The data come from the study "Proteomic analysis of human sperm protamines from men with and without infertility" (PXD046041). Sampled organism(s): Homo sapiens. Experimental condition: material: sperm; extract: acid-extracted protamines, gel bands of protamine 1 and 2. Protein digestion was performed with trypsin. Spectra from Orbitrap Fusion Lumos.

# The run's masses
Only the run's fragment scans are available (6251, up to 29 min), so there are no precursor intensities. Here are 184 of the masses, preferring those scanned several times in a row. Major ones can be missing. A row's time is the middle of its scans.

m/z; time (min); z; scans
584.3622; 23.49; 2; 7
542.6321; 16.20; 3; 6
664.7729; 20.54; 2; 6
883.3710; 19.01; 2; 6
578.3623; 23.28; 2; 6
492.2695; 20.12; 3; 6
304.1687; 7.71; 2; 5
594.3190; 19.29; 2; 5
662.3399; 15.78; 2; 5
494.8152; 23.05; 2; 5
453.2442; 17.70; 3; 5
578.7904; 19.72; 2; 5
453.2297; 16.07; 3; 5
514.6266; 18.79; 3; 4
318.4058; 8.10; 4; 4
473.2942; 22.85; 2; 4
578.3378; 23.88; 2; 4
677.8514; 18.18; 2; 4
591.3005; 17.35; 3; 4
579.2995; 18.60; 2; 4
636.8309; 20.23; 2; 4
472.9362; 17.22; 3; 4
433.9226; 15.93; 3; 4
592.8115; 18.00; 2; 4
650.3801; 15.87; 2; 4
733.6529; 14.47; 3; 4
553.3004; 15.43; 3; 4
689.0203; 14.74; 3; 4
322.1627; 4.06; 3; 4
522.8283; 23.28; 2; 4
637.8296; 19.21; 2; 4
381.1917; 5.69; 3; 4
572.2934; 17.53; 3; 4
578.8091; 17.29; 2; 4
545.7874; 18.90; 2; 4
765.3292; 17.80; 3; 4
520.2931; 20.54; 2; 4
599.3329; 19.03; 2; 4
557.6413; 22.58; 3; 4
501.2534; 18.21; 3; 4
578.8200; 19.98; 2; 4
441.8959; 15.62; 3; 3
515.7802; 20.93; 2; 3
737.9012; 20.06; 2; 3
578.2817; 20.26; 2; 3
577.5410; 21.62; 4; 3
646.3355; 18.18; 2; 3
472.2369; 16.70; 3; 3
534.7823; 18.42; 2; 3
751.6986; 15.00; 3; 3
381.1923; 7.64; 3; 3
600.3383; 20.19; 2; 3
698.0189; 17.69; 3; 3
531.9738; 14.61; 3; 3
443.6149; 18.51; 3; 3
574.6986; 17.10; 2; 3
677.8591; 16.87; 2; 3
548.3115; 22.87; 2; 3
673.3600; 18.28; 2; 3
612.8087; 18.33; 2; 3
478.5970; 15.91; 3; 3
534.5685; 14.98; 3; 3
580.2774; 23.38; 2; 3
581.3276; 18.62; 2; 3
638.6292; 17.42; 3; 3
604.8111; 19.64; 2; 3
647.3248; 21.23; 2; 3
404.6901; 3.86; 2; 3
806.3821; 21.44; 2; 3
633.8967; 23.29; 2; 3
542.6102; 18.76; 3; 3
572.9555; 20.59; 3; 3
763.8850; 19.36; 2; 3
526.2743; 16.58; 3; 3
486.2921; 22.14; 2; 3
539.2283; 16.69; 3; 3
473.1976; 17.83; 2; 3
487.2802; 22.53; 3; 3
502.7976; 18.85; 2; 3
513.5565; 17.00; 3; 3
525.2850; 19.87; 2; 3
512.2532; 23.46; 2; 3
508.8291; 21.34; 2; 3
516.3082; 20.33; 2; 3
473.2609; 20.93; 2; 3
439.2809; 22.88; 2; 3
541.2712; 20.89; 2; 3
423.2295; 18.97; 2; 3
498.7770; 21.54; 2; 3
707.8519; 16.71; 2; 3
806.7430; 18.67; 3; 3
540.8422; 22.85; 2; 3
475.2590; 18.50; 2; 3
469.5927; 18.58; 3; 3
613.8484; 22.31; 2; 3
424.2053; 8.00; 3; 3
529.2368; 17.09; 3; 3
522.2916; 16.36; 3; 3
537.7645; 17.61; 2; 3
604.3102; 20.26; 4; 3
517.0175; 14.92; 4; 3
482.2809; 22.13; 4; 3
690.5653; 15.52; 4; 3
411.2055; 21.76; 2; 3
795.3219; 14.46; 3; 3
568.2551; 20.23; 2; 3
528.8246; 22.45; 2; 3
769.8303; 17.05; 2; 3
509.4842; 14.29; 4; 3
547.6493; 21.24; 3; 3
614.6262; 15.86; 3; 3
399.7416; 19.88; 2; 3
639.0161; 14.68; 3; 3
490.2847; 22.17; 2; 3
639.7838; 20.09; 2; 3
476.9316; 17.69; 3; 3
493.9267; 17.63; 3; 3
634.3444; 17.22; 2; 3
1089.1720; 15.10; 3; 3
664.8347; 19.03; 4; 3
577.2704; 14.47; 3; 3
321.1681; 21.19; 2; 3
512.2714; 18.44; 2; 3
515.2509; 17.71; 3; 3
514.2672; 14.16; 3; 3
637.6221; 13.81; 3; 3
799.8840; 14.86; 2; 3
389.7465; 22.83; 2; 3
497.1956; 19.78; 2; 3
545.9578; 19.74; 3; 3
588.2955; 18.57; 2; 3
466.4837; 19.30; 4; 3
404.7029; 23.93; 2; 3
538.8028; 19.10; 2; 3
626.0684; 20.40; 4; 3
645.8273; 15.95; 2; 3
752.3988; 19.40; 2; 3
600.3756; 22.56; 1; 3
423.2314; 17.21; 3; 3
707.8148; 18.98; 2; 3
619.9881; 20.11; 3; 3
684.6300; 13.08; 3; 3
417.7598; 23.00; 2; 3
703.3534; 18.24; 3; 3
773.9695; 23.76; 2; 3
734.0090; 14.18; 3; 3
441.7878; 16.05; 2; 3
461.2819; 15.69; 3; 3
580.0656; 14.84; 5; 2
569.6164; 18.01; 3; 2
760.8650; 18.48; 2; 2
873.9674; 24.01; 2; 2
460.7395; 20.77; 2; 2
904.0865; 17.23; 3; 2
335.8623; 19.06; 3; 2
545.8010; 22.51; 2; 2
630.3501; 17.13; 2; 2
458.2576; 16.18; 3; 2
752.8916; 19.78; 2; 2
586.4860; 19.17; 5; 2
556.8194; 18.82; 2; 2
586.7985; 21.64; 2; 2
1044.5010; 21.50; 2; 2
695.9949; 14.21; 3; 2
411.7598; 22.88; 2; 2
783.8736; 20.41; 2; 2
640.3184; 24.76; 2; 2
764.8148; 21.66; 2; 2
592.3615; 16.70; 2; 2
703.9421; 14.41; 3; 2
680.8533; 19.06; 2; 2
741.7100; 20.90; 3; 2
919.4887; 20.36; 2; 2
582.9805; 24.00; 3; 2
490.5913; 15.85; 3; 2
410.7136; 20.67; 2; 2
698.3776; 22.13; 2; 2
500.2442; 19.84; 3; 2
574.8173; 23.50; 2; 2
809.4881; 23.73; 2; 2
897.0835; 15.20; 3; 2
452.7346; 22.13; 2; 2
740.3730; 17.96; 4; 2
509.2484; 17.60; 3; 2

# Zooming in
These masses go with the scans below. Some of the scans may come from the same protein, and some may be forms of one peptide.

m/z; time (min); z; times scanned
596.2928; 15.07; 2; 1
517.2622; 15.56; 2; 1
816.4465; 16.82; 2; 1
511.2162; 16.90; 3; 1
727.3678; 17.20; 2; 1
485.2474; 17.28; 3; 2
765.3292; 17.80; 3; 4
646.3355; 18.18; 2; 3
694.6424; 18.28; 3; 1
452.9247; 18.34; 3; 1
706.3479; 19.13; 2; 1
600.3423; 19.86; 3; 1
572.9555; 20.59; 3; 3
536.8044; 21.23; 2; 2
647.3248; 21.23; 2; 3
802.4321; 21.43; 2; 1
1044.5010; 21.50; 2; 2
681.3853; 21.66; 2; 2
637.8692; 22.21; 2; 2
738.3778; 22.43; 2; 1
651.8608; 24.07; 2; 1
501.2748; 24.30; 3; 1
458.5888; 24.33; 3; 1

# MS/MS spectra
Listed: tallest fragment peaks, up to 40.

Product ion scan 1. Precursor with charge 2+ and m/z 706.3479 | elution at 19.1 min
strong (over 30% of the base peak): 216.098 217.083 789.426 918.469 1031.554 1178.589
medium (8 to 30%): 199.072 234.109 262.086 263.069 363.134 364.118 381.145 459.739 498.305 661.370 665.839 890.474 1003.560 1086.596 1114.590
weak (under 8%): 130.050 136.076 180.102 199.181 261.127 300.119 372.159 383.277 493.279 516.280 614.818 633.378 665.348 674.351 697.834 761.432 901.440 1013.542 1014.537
Likeliest peptide: LLRDYQELM[Oxidation]NT
Confidence: very strong
Protein: Keratin, type II cytoskeletal 1 (KRT1, P04264) (or a close relative), a common contaminant
Fragment matches:
  918.469 b7
  1031.554 b8
  1178.589 b9
  789.426 b6
  217.083 y2-NH3
  216.098 y2-H2O
  234.109 y2
  1003.560 a8
  1114.590 b9-CH4SO
  890.474 a7
  262.086 int M[Oxidation]N
  459.739 b7^2
  381.145 y3
  364.118 y3-NH3
  363.134 y3-H2O
  661.370 b5
  498.305 b4
  383.277 b3
  199.181 a2
  261.127 int LM[Oxidation]
  674.351 p-CH4SO^2
  761.432 a6
  516.280 b8^2
  697.834 p-NH3^2
  901.440 b7-NH3
  1014.537 b8-NH3
  633.378 a5
  1013.542 b8-H2O
  136.076 imm Y

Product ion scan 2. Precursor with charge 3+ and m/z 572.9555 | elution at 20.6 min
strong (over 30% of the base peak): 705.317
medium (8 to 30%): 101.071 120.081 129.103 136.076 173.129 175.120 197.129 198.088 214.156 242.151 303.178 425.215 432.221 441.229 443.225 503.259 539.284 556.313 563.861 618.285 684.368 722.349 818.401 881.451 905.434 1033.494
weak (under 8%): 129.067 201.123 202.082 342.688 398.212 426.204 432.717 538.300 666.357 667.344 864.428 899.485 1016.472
Likeliest peptide: QISNLQQSISDAEQR
Confidence: very strong
Protein: Keratin, type II cytoskeletal 1 (KRT1, P04264) (or a close relative), a common contaminant
Fragment matches:
  705.317 y6
  905.434 y8
  503.259 y4
  818.401 y7
  618.285 y5
  539.284 b5-NH3
  443.225 b4
  101.071 a1
  303.178 y2
  432.221 y3
  556.313 b5
  1033.494 y9
  881.451 b8-H2O
  242.151 b2
  175.120 y1
  425.215 b4-H2O
  684.368 b6
  173.129 int IS-CO
  214.156 a2
  538.300 b5-H2O
  426.204 b4-NH3
  1016.472 y9-NH3
  667.344 b6-NH3
  666.357 b6-H2O
  202.082 int SN
  201.123 int IS

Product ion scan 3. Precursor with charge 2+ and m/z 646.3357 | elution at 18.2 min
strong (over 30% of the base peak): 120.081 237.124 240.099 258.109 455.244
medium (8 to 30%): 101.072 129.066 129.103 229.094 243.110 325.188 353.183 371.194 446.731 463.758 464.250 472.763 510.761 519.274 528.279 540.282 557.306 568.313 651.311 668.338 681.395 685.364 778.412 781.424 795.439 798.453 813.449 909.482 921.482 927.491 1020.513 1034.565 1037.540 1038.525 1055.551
Likeliest peptide: EQIKSLNNQFA
Confidence: very strong
Protein: Keratin, type II cytoskeletal 1 (KRT1, P04264) (or a close relative), a common contaminant
Fragment matches:
  120.081 imm F
  237.124 y2
  240.099 b2-H2O
  258.109 b2
  455.244 b8-H2O^2
  353.183 b3-H2O
  681.395 b6-H2O
  1055.551 b9
  795.439 b7-H2O
  519.274 b9-H2O^2
  921.482 y8
  927.491 b8
  1037.540 b9-H2O
  1038.525 b9-NH3
  1034.565 y9
  243.110 int NQ
  528.279 b9^2
  813.449 b7
  464.250 b8^2
  101.072 imm Q
  909.482 b8-H2O
  371.194 b3
  229.094 int NN
  568.313 b5-H2O

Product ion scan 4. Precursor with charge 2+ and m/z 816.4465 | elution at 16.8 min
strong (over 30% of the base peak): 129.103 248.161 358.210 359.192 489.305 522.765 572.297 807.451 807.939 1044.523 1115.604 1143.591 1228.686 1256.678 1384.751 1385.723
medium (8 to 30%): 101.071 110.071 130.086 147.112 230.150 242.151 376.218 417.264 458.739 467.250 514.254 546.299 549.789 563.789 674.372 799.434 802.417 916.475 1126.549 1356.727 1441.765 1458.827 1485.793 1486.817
Likeliest peptide: RFLEQQNQVLQTK
Confidence: very strong
Protein: Keratin, type II cytoskeletal 1 (KRT1, P04264) (or a close relative), a common contaminant
Fragment matches:
  1256.678 b10
  807.939 p-NH3^2
  1143.591 b9
  248.161 y2
  522.765 b8^2
  1384.751 b11
  1115.604 a9
  1044.523 b8
  359.192 y3-NH3
  489.305 y4
  807.451 p-H2O^2
  129.103 y1-H2O
  1228.686 a10
  572.297 b9^2
  358.210 y3-H2O
  546.299 b4
  376.218 y3
  514.254 b8-NH3^2
  916.475 b7
  147.112 y1
  417.264 b3
  802.417 b6
  230.150 y2-H2O
  101.071 imm Q
  242.151 int LQ
  674.372 b5
  458.739 b7^2
  1485.793 b12
  1126.549 b9-NH3
  563.789 b9-NH3^2
  130.086 y1-NH3

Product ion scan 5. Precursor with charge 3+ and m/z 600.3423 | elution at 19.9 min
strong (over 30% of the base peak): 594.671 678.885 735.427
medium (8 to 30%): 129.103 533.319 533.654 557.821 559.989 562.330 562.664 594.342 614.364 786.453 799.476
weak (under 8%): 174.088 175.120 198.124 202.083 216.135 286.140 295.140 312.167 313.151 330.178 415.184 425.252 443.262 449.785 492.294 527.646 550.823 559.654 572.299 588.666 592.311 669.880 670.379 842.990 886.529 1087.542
Likeliest peptide: NSKIEISELNRVIQR
Confidence: very strong
Protein: Keratin, type II cytoskeletal 1 (KRT1, P04264) (or a close relative), a common contaminant
Fragment matches:
  735.427 y12^2
  678.885 y11^2
  594.671 p-NH3^3
  799.476 y13^2
  614.364 y10^2
  533.654 y13^3 isotope
  533.319 y13^3
  562.664 y14^3 isotope
  557.821 y9^2
  562.330 y14^3
  594.342 p-H2O^3
  216.135 int SK
  313.151 b3-NH3
  443.262 b4
  174.088 a2
  842.990 y14^2
  202.083 b2
  449.785 y7^2
  330.178 b3
  175.120 y1
  670.379 y11-H2O^2 isotope
  312.167 b3-H2O
  669.880 y11-H2O^2
  425.252 b4-H2O
  198.124 int SK-H2O

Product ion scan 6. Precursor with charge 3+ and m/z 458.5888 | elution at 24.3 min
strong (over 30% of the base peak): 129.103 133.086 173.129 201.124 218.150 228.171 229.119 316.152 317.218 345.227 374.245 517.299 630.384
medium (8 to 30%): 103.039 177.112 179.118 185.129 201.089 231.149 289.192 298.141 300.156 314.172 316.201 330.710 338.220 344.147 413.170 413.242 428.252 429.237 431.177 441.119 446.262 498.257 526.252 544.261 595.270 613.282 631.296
Likeliest peptide: SLDLDSIIAEVKA
Confidence: very strong
Protein: Keratin, type II cytoskeletal 1 (KRT1, P04264) (or a close relative), a common contaminant
Fragment matches:
  517.299 y5
  173.129 a2
  201.124 b2
  218.150 y2
  316.152 b3
  630.384 y6
  317.218 y3
  229.119 int LD
  228.171 int VK
  446.262 y4
  314.172 int IAE
  201.089 int AE
  613.282 b6-H2O
  298.141 b3-H2O
  428.252 y4-H2O
  631.296 b6
  185.129 int IA
  429.237 b4
  544.261 b5
  344.147 int DLD
  431.177 int DLDS
  526.252 b5-H2O
  413.242 int IAEV
  300.156 int AEV

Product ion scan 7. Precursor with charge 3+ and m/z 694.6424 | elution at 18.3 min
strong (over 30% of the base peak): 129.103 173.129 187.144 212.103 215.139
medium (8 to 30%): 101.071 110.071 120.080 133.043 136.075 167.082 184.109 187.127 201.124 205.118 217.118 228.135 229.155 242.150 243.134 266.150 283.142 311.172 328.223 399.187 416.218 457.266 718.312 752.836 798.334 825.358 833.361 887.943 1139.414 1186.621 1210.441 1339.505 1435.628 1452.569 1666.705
Likeliest peptide: TLLEGEESRM[Oxidation]SGEC[Carbamidomethyl]APNVS
Confidence: strong
Protein: Keratin, type II cytoskeletal 1 (KRT1, P04264) (or a close relative), a common contaminant
Fragment matches:
  215.139 b2
  187.144 a2
  212.103 int PN
  184.109 int PN-CO
  311.172 int PNV
  416.218 y4
  328.223 b3
  243.134 int LE
  399.187 y4-NH3
  798.334 b14^2
  205.118 y2
  1666.705 b15
  1435.628 b13
  833.361 y8
  718.312 b13^2
  457.266 b4
  825.358 b15-NH3^2
  133.043 imm C(cam)
  283.142 int APN

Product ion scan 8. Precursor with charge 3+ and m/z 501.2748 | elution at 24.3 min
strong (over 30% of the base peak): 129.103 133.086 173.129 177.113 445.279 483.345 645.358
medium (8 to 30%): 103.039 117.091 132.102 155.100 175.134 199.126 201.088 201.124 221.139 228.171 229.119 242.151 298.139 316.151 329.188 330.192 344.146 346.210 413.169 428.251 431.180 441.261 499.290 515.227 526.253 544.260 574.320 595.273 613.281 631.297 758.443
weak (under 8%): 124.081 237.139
Against scan 6, the neutral mass is about 128.06 Da heavier. Shared peaks include that scan's b2, b3, b5 and b6. Shifted by that mass: that scan's y2 to 346.210 (y3 here), y3 to 445.279 (y4 here), y4 to 574.320 (y5 here), y5 to 645.358 (y6 here), y6 to 758.443 (y7 here).
Likeliest peptide: SLDLDSIIAEVKAQ
Confidence: very strong
Protein: Keratin, type II cytoskeletal 1 (KRT1, P04264) (or a close relative), a common contaminant
Fragment matches:
  173.129 a2
  645.358 y6
  445.279 y4
  201.124 b2
  346.210 y3
  574.320 y5
  316.151 b3
  228.171 int VK
  758.443 y7
  613.281 b6-H2O
  201.088 y2-NH3
  229.119 int LD
  428.251 y4-NH3
  544.260 b5
  298.139 b3-H2O
  631.297 b6
  344.146 int DLD
  526.253 b5-H2O
  431.180 int DLDS

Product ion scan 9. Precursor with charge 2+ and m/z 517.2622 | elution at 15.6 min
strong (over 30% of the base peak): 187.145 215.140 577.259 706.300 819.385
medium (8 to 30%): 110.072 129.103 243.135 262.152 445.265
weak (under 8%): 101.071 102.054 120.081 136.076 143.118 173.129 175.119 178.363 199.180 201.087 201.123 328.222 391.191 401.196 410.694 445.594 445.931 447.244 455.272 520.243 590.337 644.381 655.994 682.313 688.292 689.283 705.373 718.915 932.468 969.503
Likeliest peptide: TLLEGEESR
Confidence: very strong
Protein: Keratin, type II cytoskeletal 1 (KRT1, P04264) (or a close relative), a common contaminant
Fragment matches:
  819.385 y7
  187.145 a2
  215.140 b2
  706.300 y6
  577.259 y5
  262.152 y2
  243.135 int LE
  391.191 y3
  328.222 b3
  175.119 y1
  688.292 y6-H2O
  102.054 imm E
  520.243 y4
  932.468 y8
  689.283 y6-NH3
  401.196 y7-H2O^2

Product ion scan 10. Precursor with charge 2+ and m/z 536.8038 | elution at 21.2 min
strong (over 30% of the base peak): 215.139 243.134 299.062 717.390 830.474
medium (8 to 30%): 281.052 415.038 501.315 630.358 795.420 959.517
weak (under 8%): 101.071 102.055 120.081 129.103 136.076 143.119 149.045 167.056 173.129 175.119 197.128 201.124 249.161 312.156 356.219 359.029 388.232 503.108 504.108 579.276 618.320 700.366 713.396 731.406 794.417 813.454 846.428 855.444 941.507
Likeliest peptide: IEISELNRV
Confidence: very strong
Protein: Keratin, type II cytoskeletal 1 (KRT1, P04264) (or a close relative), a common contaminant
Fragment matches:
  830.474 y7
  243.134 b2
  717.390 y6
  215.139 a2
  959.517 y8
  630.358 y5
  501.315 y4
  388.232 y3
  201.124 int IS
  941.507 y8-H2O
  356.219 b3
  102.055 imm E
  173.129 int IS-CO
  813.454 y7-NH3
  700.366 y6-NH3

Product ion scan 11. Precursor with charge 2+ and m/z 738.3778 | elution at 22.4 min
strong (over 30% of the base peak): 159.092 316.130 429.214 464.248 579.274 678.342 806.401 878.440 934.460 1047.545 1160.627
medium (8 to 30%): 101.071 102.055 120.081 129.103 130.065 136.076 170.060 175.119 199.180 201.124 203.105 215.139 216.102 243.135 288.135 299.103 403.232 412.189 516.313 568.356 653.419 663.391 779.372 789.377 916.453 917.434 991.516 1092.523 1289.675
Likeliest peptide: WELLQQVDTSTR
Confidence: very strong
Protein: Keratin, type II cytoskeletal 1 (KRT1, P04264) (or a close relative), a common contaminant
Fragment matches:
  316.130 b2
  934.460 y8
  1160.627 y10
  1047.545 y9
  806.401 y7
  429.214 b3
  464.248 y4
  159.092 imm W
  678.342 y6
  579.274 y5
  288.135 a2
  917.434 y8-NH3
  1289.675 y11
  215.139 int EL-CO
  916.453 y8-H2O
  102.055 imm E
  101.071 imm Q
  175.119 y1
  243.135 int EL
  789.377 y7-NH3

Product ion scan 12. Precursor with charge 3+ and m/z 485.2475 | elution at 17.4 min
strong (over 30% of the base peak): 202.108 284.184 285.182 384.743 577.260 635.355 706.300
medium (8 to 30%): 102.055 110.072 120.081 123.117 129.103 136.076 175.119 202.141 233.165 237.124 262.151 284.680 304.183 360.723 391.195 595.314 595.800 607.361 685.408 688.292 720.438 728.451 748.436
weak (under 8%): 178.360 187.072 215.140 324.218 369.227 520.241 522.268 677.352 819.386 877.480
Compared with scan 9, this peptide measures about 420.21 Da heavier. Recurring here: scan 9's y1, y2, y3, y4, y5, y6 and y7. Moved by the same mass: that scan's b2 to 635.355 (b5 here), b3 to 748.436 (b6 here).
Likeliest peptide: TYRTLLEGEESR
Confidence: very strong
Protein: Keratin, type II cytoskeletal 1 (KRT1, P04264) (or a close relative), a common contaminant
Fragment matches:
  202.108 b3-H2O^2
  577.260 y5
  635.355 b5
  706.300 y6
  262.151 y2
  748.436 b6
  391.195 y3
  175.119 y1
  102.055 imm E
  136.076 imm Y
  688.292 y6-H2O
  607.361 a5
  595.314 y10^2
  720.438 a6
  237.124 a2
  215.140 int TL
  522.268 b4
  520.241 y4
  877.480 b7
  819.386 y7
  187.072 int EG

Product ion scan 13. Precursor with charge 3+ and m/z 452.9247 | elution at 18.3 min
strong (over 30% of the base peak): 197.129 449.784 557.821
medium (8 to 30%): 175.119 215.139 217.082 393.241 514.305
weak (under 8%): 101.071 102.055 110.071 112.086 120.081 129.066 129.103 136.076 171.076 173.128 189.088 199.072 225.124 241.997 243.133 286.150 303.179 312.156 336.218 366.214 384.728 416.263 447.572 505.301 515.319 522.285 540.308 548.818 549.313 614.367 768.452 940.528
Compared with scan 5, the neutral mass is about 442.25 Da lighter. Shared peaks include that scan's y1, y7^2, y9^2 and y10^2. Shifted by that mass, divided by the ion's charge: that scan's y12^2 to 514.305 (y8^2 here).
Likeliest peptide: EISELNRVIQR
Confidence: very strong
Protein: Keratin, type II cytoskeletal 1 (KRT1, P04264) (or a close relative), a common contaminant
Fragment matches:
  557.821 y9^2
  449.784 y7^2
  215.139 a2
  514.305 y8^2
  393.241 y6^2
  175.119 y1
  217.082 int SE
  189.088 int SE-CO
  505.301 y8-H2O^2
  549.313 y9-NH3^2
  548.818 y9-H2O^2
  225.124 b2-H2O
  312.156 b3-H2O
  102.055 a1
  303.179 y2
  199.072 int SE-H2O
  416.263 y3
  614.367 y10^2
  768.452 y6-NH3
  286.150 y2-NH3
  243.133 b2
  336.218 y5^2
  384.728 y6-NH3^2
  112.086 imm R-NH3
  101.071 imm Q

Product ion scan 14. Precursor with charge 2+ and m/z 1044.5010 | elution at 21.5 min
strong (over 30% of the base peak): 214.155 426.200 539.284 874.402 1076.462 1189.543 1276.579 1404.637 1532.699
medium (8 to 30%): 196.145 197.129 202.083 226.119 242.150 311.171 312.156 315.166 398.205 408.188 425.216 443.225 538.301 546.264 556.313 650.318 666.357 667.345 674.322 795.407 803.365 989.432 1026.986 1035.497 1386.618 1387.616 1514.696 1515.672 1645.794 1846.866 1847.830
Relative to scan 2, the neutral mass is about 371.14 Da heavier. Shared peaks include that scan's b2, b4 and b5. Shifted by that mass: that scan's y1 to 546.264 (y5 here), y2 to 674.322 (y6 here), y3 to 803.365 (y7 here), y4 to 874.402 (y8 here), y5 to 989.432 (y9 here).
Likeliest peptide: QISNLQQSISDAEQRGENA
Confidence: very strong
Protein: Keratin, type II cytoskeletal 1 (KRT1, P04264) (or a close relative), a common contaminant
Fragment matches:
  1076.462 y10
  1276.579 y12
  874.402 y8
  539.284 b5-NH3
  1404.637 y13
  214.155 a2
  426.200 b4-NH3
  1532.699 y14
  1189.543 y11
  1035.497 p-H2O^2
  242.150 b2
  1387.616 y13-NH3
  674.322 y6
  202.083 int SN
  1515.672 y14-NH3
  989.432 y9
  315.166 int ISN
  803.365 y7
  1846.866 y17
  443.225 b4
  425.216 b4-H2O
  546.264 y5
  556.313 b5
  538.301 b5-H2O
  312.156 b3-NH3
  311.171 b3-H2O
  795.407 b7-NH3
  1645.794 y15
  1514.696 y14-H2O
  1386.618 y13-H2O
  666.357 b6-H2O
  667.345 b6-NH3

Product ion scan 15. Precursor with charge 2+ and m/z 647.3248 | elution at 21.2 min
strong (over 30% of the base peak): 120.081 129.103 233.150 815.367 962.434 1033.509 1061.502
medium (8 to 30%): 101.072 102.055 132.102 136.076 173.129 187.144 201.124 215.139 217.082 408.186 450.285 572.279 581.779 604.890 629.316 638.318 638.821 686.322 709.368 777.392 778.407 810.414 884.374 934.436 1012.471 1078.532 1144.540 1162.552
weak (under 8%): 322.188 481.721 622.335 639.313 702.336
Likeliest peptide: RTNAENEFVTI
Confidence: very strong
Protein: Keratin, type II cytoskeletal 1 (KRT1, P04264) (or a close relative), a common contaminant
Fragment matches:
  233.150 y2
  1061.502 b9
  962.434 b8
  815.367 b7
  120.081 imm F
  1033.509 a9
  201.124 int VT
  408.186 b7^2
  215.139 y2-H2O
  581.779 b10^2
  132.102 y1
  572.279 b5
  173.129 int VT-CO
  686.322 b6
  102.055 imm E
  1162.552 b10
  934.436 a8
  638.821 p-H2O^2 isotope
  638.318 p-H2O^2
  1144.540 b10-H2O
  481.721 b8^2

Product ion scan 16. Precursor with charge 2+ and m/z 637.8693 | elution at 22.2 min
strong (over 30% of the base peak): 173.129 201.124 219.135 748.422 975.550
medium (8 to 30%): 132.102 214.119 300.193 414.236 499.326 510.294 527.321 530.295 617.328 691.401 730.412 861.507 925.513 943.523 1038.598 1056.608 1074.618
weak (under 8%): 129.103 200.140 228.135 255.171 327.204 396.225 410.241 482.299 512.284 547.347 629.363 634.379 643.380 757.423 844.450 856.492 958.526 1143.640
Likeliest peptide: SLVNLGGSKSISI
Confidence: very strong
Protein: Keratin, type II cytoskeletal 1 (KRT1, P04264) (or a close relative), a common contaminant
Fragment matches:
  748.422 y8
  201.124 b2
  219.135 y2
  173.129 a2
  975.550 y10
  861.507 y9
  1056.608 b11
  527.321 b5
  300.193 b3
  414.236 b4
  943.523 b10
  214.119 int VN
  691.401 y7
  1038.598 b11-H2O
  1074.618 y11
  132.102 y1
  510.294 b5-NH3
  925.513 b10-H2O
  730.412 y8-H2O
  499.326 a5
  856.492 b9
  228.135 int NL
  200.140 int NL-CO
  327.204 int LVN
  1143.640 b12
  629.363 p-NH3^2
  547.347 y5
  958.526 y10-NH3
  634.379 y6
  396.225 b4-H2O

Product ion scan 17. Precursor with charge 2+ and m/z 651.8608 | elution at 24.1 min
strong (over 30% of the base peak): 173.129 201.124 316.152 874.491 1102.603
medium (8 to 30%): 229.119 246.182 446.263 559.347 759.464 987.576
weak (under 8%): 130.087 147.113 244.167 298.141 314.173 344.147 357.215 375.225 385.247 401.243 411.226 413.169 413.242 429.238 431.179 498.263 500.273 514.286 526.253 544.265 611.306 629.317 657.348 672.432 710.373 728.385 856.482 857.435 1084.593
Against scan 6, this peptide measures about 71.04 Da lighter. Shared peaks include that scan's b2, b3, b4 and b5. Shifted by that mass: that scan's y2 to 147.113 (y1 here), y3 to 246.182 (y2 here), y4 to 375.225 (y3 here), y5 to 446.263 (y4 here), y6 to 559.347 (y5 here).
Likeliest peptide: SLDLDSIIAEVK
Confidence: very strong
Protein: Keratin, type II cytoskeletal 1 (KRT1, P04264) (or a close relative), a common contaminant
Fragment matches:
  173.129 a2
  316.152 b3
  1102.603 y10
  201.124 b2
  874.491 y8
  759.464 y7
  987.576 y9
  446.263 y4
  559.347 y5
  246.182 y2
  229.119 int LD
  526.253 b5-H2O
  672.432 y6
  544.265 b5
  375.225 y3
  429.238 b4
  298.141 b3-H2O
  147.113 y1
  357.215 y3-H2O
  344.147 int DLD
  431.179 int DLDS
  314.173 int IAE
  1084.593 y10-H2O
  401.243 a4
  411.226 b4-H2O
  385.247 int SIIA
  413.242 int IAEV
  856.482 y8-H2O
  130.087 y1-NH3

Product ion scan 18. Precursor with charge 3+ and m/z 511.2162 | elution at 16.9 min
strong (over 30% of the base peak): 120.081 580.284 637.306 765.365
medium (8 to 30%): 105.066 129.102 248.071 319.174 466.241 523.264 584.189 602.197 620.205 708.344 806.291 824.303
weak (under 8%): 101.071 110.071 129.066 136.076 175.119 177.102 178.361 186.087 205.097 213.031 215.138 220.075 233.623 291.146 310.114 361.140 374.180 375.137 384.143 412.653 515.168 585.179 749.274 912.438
Likeliest peptide: SC[Carbamidomethyl]GGGGGSFGAGGGFGSR
Confidence: very strong
Protein: Keratin, type II cytoskeletal 1 (KRT1, P04264) (or a close relative), a common contaminant
Fragment matches:
  637.306 y7
  120.081 imm F
  765.365 y9
  580.284 y6
  602.197 b8-H2O
  708.344 y8
  319.174 y3
  523.264 y5
  620.205 b8
  806.291 b10-H2O
  466.241 y4
  248.071 b2
  824.303 b10
  129.066 int GA
  101.071 int GA-CO
  205.097 int FG
  175.119 y1
  912.438 y10
  515.168 b7-H2O
  177.102 int FG-CO
  233.623 y4^2
  186.087 int GAG
  374.180 y9-H2O^2
  220.075 a2
  749.274 b9-H2O

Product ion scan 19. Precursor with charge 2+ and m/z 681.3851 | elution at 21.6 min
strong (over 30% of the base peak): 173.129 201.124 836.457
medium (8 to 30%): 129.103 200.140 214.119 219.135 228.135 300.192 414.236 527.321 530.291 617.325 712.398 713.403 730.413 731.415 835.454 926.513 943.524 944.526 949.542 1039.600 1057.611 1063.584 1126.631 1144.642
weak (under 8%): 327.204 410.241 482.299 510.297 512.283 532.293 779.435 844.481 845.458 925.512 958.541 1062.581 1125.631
Relative to scan 16, the neutral mass is about 87.03 Da heavier. Shared peaks include that scan's b2, b3, b4, b5 and b10. Shifted by that mass: that scan's y1 to 219.135 (y2 here), y8 to 835.454 (y9 here), y10 to 1062.581 (y11 here).
Likeliest peptide: SLVNLGGSKSISIS
Confidence: strong
Protein: Keratin, type II cytoskeletal 1 (KRT1, P04264) (or a close relative), a common contaminant
Fragment matches:
  201.124 b2
  173.129 a2
  835.454 y9
  214.119 int VN
  300.192 b3
  414.236 b4
  219.135 y2
  200.140 int NL-CO
  527.321 b5
  228.135 int NL
  943.524 b10
  1062.581 y11
  510.297 b5-NH3
  327.204 int LVN
  925.512 b10-H2O
  1125.631 b12-H2O

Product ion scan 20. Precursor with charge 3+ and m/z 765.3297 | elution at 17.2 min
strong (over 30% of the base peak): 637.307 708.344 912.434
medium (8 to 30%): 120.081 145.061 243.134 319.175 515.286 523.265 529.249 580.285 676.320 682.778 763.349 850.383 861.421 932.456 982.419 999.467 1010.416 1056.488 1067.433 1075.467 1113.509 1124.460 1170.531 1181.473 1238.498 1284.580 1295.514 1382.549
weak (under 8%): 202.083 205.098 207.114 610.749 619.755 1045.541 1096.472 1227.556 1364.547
Against scan 18, this peptide measures about 762.34 Da heavier. Shared peaks include that scan's y3, y5, y6, y7, y8 and y10. Shifted by that mass: scan 18's b2 to 1010.416 (b11 here), b8 to 1382.549 (b17 here).
Likeliest peptide: SGGGGGRFSSC[Carbamidomethyl]GGGGGSFGAGGGFGSR
Confidence: very strong
Protein: Keratin, type II cytoskeletal 1 (KRT1, P04264) (or a close relative), a common contaminant
Fragment matches:
  637.307 y7
  912.434 y10
  708.344 y8
  120.081 imm F
  999.467 y11
  580.285 y6
  1056.488 y12
  1124.460 b13
  1067.433 b12
  763.349 b9
  1181.473 b14
  850.383 b10
  682.778 b17-H2O^2
  1113.509 y13
  1010.416 b11
  1284.580 y16
  523.265 y5
  1382.549 b17
  1238.498 b15
  1295.514 b16
  145.061 b2
  1170.531 y14
  982.419 a11
  319.175 y3
  529.249 b7
  676.320 b8
  1075.467 y25^2
  202.083 b3
  1364.547 b17-H2O
  205.098 int FG
  1227.556 y15
  1096.472 y13-NH3
  619.755 b15^2
  610.749 b15-H2O^2

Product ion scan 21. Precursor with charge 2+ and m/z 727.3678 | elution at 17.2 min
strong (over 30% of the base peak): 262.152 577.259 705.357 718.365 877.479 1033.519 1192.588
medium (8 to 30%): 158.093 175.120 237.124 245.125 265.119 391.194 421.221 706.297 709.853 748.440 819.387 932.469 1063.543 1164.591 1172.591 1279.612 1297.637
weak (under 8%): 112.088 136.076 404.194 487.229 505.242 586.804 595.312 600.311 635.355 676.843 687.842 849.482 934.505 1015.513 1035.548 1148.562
The same neutral mass as scan 12, in a different charge state and at about the same time. Recurring here: that scan's b7, y1, y2, y3, y5, y6, y7 and y10^2.
Likeliest peptide: TYRTLLEGEESR
Confidence: very strong
Protein: Keratin, type II cytoskeletal 1 (KRT1, P04264) (or a close relative), a common contaminant
Fragment matches:
  262.152 y2
  1192.588 b10
  718.365 p-H2O^2
  1033.519 y9
  577.259 y5
  877.479 b7
  237.124 a2
  1063.543 b9
  819.387 y7
  1164.591 a10
  175.120 y1
  391.194 y3
  706.297 y6
  932.469 y8
  421.221 b3
  1172.591 y10-NH3
  245.125 y2-NH3
  748.440 b6
  1279.612 b11
  265.119 b2
  158.093 y1-NH3
  595.312 y10^2
  1035.548 a9
  404.194 b3-NH3
  112.088 imm R-NH3
  505.242 b4-NH3
  676.843 y11^2
  586.804 y10-NH3^2
  635.355 b5
  934.505 b8
  136.076 imm Y
  849.482 a7
  1015.513 y9-H2O

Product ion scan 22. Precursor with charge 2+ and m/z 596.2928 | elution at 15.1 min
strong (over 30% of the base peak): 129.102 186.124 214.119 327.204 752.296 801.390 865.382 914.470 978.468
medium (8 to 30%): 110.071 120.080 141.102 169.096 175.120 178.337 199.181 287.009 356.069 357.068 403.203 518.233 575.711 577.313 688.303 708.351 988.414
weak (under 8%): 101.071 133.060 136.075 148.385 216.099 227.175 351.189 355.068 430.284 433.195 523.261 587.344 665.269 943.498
Likeliest peptide: NVILSM[Oxidation]DNNR
Confidence: very strong
Protein: Keratin, type II cytoskeletal 1 (KRT1, P04264) (or a close relative), a common contaminant
Fragment matches:
  186.124 a2
  865.382 y7
  214.119 b2
  978.468 y8
  752.296 y6
  801.390 y7-CH4SO
  327.204 b3
  914.470 y8-CH4SO
  688.303 y6-CH4SO
  175.120 y1
  518.233 y4
  199.181 int IL-CO
  403.203 y3
  665.269 y5
  227.175 int IL
  433.195 y7^2

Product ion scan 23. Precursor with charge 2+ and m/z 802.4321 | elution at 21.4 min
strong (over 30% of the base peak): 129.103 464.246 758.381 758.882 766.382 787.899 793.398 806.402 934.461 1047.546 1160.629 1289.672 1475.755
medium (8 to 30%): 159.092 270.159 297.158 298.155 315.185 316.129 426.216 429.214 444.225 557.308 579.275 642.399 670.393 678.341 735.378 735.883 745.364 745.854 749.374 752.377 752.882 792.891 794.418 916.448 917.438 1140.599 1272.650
Against scan 11, the neutral mass is about 128.11 Da heavier. The peaks in common include that scan's y4, y5, y6, y7, y8, y9, y10 and y11.
Likeliest peptide: KWELLQQVDTSTR
Confidence: strong
Protein: Keratin, type II cytoskeletal 1 (KRT1, P04264) (or a close relative), a common contaminant
Fragment matches:
  1289.672 y11
  934.461 y8
  1047.546 y9
  464.246 y4
  1160.629 y10
  1475.755 y12
  806.402 y7
  298.155 b2-NH3
  316.129 int WE
  678.341 y6
  917.438 y8-NH3
  579.275 y5
  670.393 b5
  444.225 b3
  429.214 int WEL
  557.308 b4
  159.092 imm W
  315.185 b2
  1140.599 b9
  426.216 b3-H2O
  642.399 a5
  1272.650 y11-NH3
  916.448 y8-H2O

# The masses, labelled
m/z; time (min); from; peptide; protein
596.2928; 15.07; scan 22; NVILSM[Oxidation]DNNR; KRT1 (or a close relative), a contaminant
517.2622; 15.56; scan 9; TLLEGEESR; KRT1 (or a close relative), a contaminant
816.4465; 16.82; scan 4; RFLEQQNQVLQTK; KRT1 (or a close relative), a contaminant
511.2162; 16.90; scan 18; SC[Carbamidomethyl]GGGGGSFGAGGGFGSR; KRT1 (or a close relative), a contaminant
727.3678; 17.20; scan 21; TYRTLLEGEESR; KRT1 (or a close relative), a contaminant
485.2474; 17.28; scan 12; TYRTLLEGEESR; KRT1 (or a close relative), a contaminant
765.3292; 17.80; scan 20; SGGGGGRFSSC[Carbamidomethyl]GGGGGSFGAGGGFGSR; KRT1 (or a close relative), a contaminant
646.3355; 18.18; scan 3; EQIKSLNNQFA; KRT1 (or a close relative), a contaminant
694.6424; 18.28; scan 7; TLLEGEESRM[Oxidation]SGEC[Carbamidomethyl]APNVS; KRT1 (or a close relative), a contaminant
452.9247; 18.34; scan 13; EISELNRVIQR; KRT1 (or a close relative), a contaminant
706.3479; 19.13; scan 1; LLRDYQELM[Oxidation]NT; KRT1 (or a close relative), a contaminant
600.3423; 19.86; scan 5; NSKIEISELNRVIQR; KRT1 (or a close relative), a contaminant
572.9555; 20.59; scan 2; QISNLQQSISDAEQR; KRT1 (or a close relative), a contaminant
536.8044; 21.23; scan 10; IEISELNRV; KRT1 (or a close relative), a contaminant
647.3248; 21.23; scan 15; RTNAENEFVTI; KRT1 (or a close relative), a contaminant
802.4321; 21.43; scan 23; KWELLQQVDTSTR; KRT1 (or a close relative), a contaminant
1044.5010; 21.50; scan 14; QISNLQQSISDAEQRGENA; KRT1 (or a close relative), a contaminant
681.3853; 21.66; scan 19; SLVNLGGSKSISIS; KRT1 (or a close relative), a contaminant
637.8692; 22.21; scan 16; SLVNLGGSKSISI; KRT1 (or a close relative), a contaminant
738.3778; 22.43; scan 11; WELLQQVDTSTR; KRT1 (or a close relative), a contaminant
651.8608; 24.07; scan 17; SLDLDSIIAEVK; KRT1 (or a close relative), a contaminant
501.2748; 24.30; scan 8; SLDLDSIIAEVKAQ; KRT1 (or a close relative), a contaminant
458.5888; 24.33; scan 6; SLDLDSIIAEVKA; KRT1 (or a close relative), a contaminant

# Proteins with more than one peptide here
- Scans 1, 2, 3, 4, 5, 6, 7, 8, 9, 10, 11, 12, 13, 14, 15, 16, 17, 18, 19, 20, 21, 22 and 23: 22 peptides of Keratin, type II cytoskeletal 1 (KRT1, P04264), a common contaminant. These scans cover residues 39-79, 182-192, 199-223, 277-287, 334-357, 393-407, 418-436, 461-471 and 481-502 of its 644 residues. 4 of the peptides could also come from a close relative.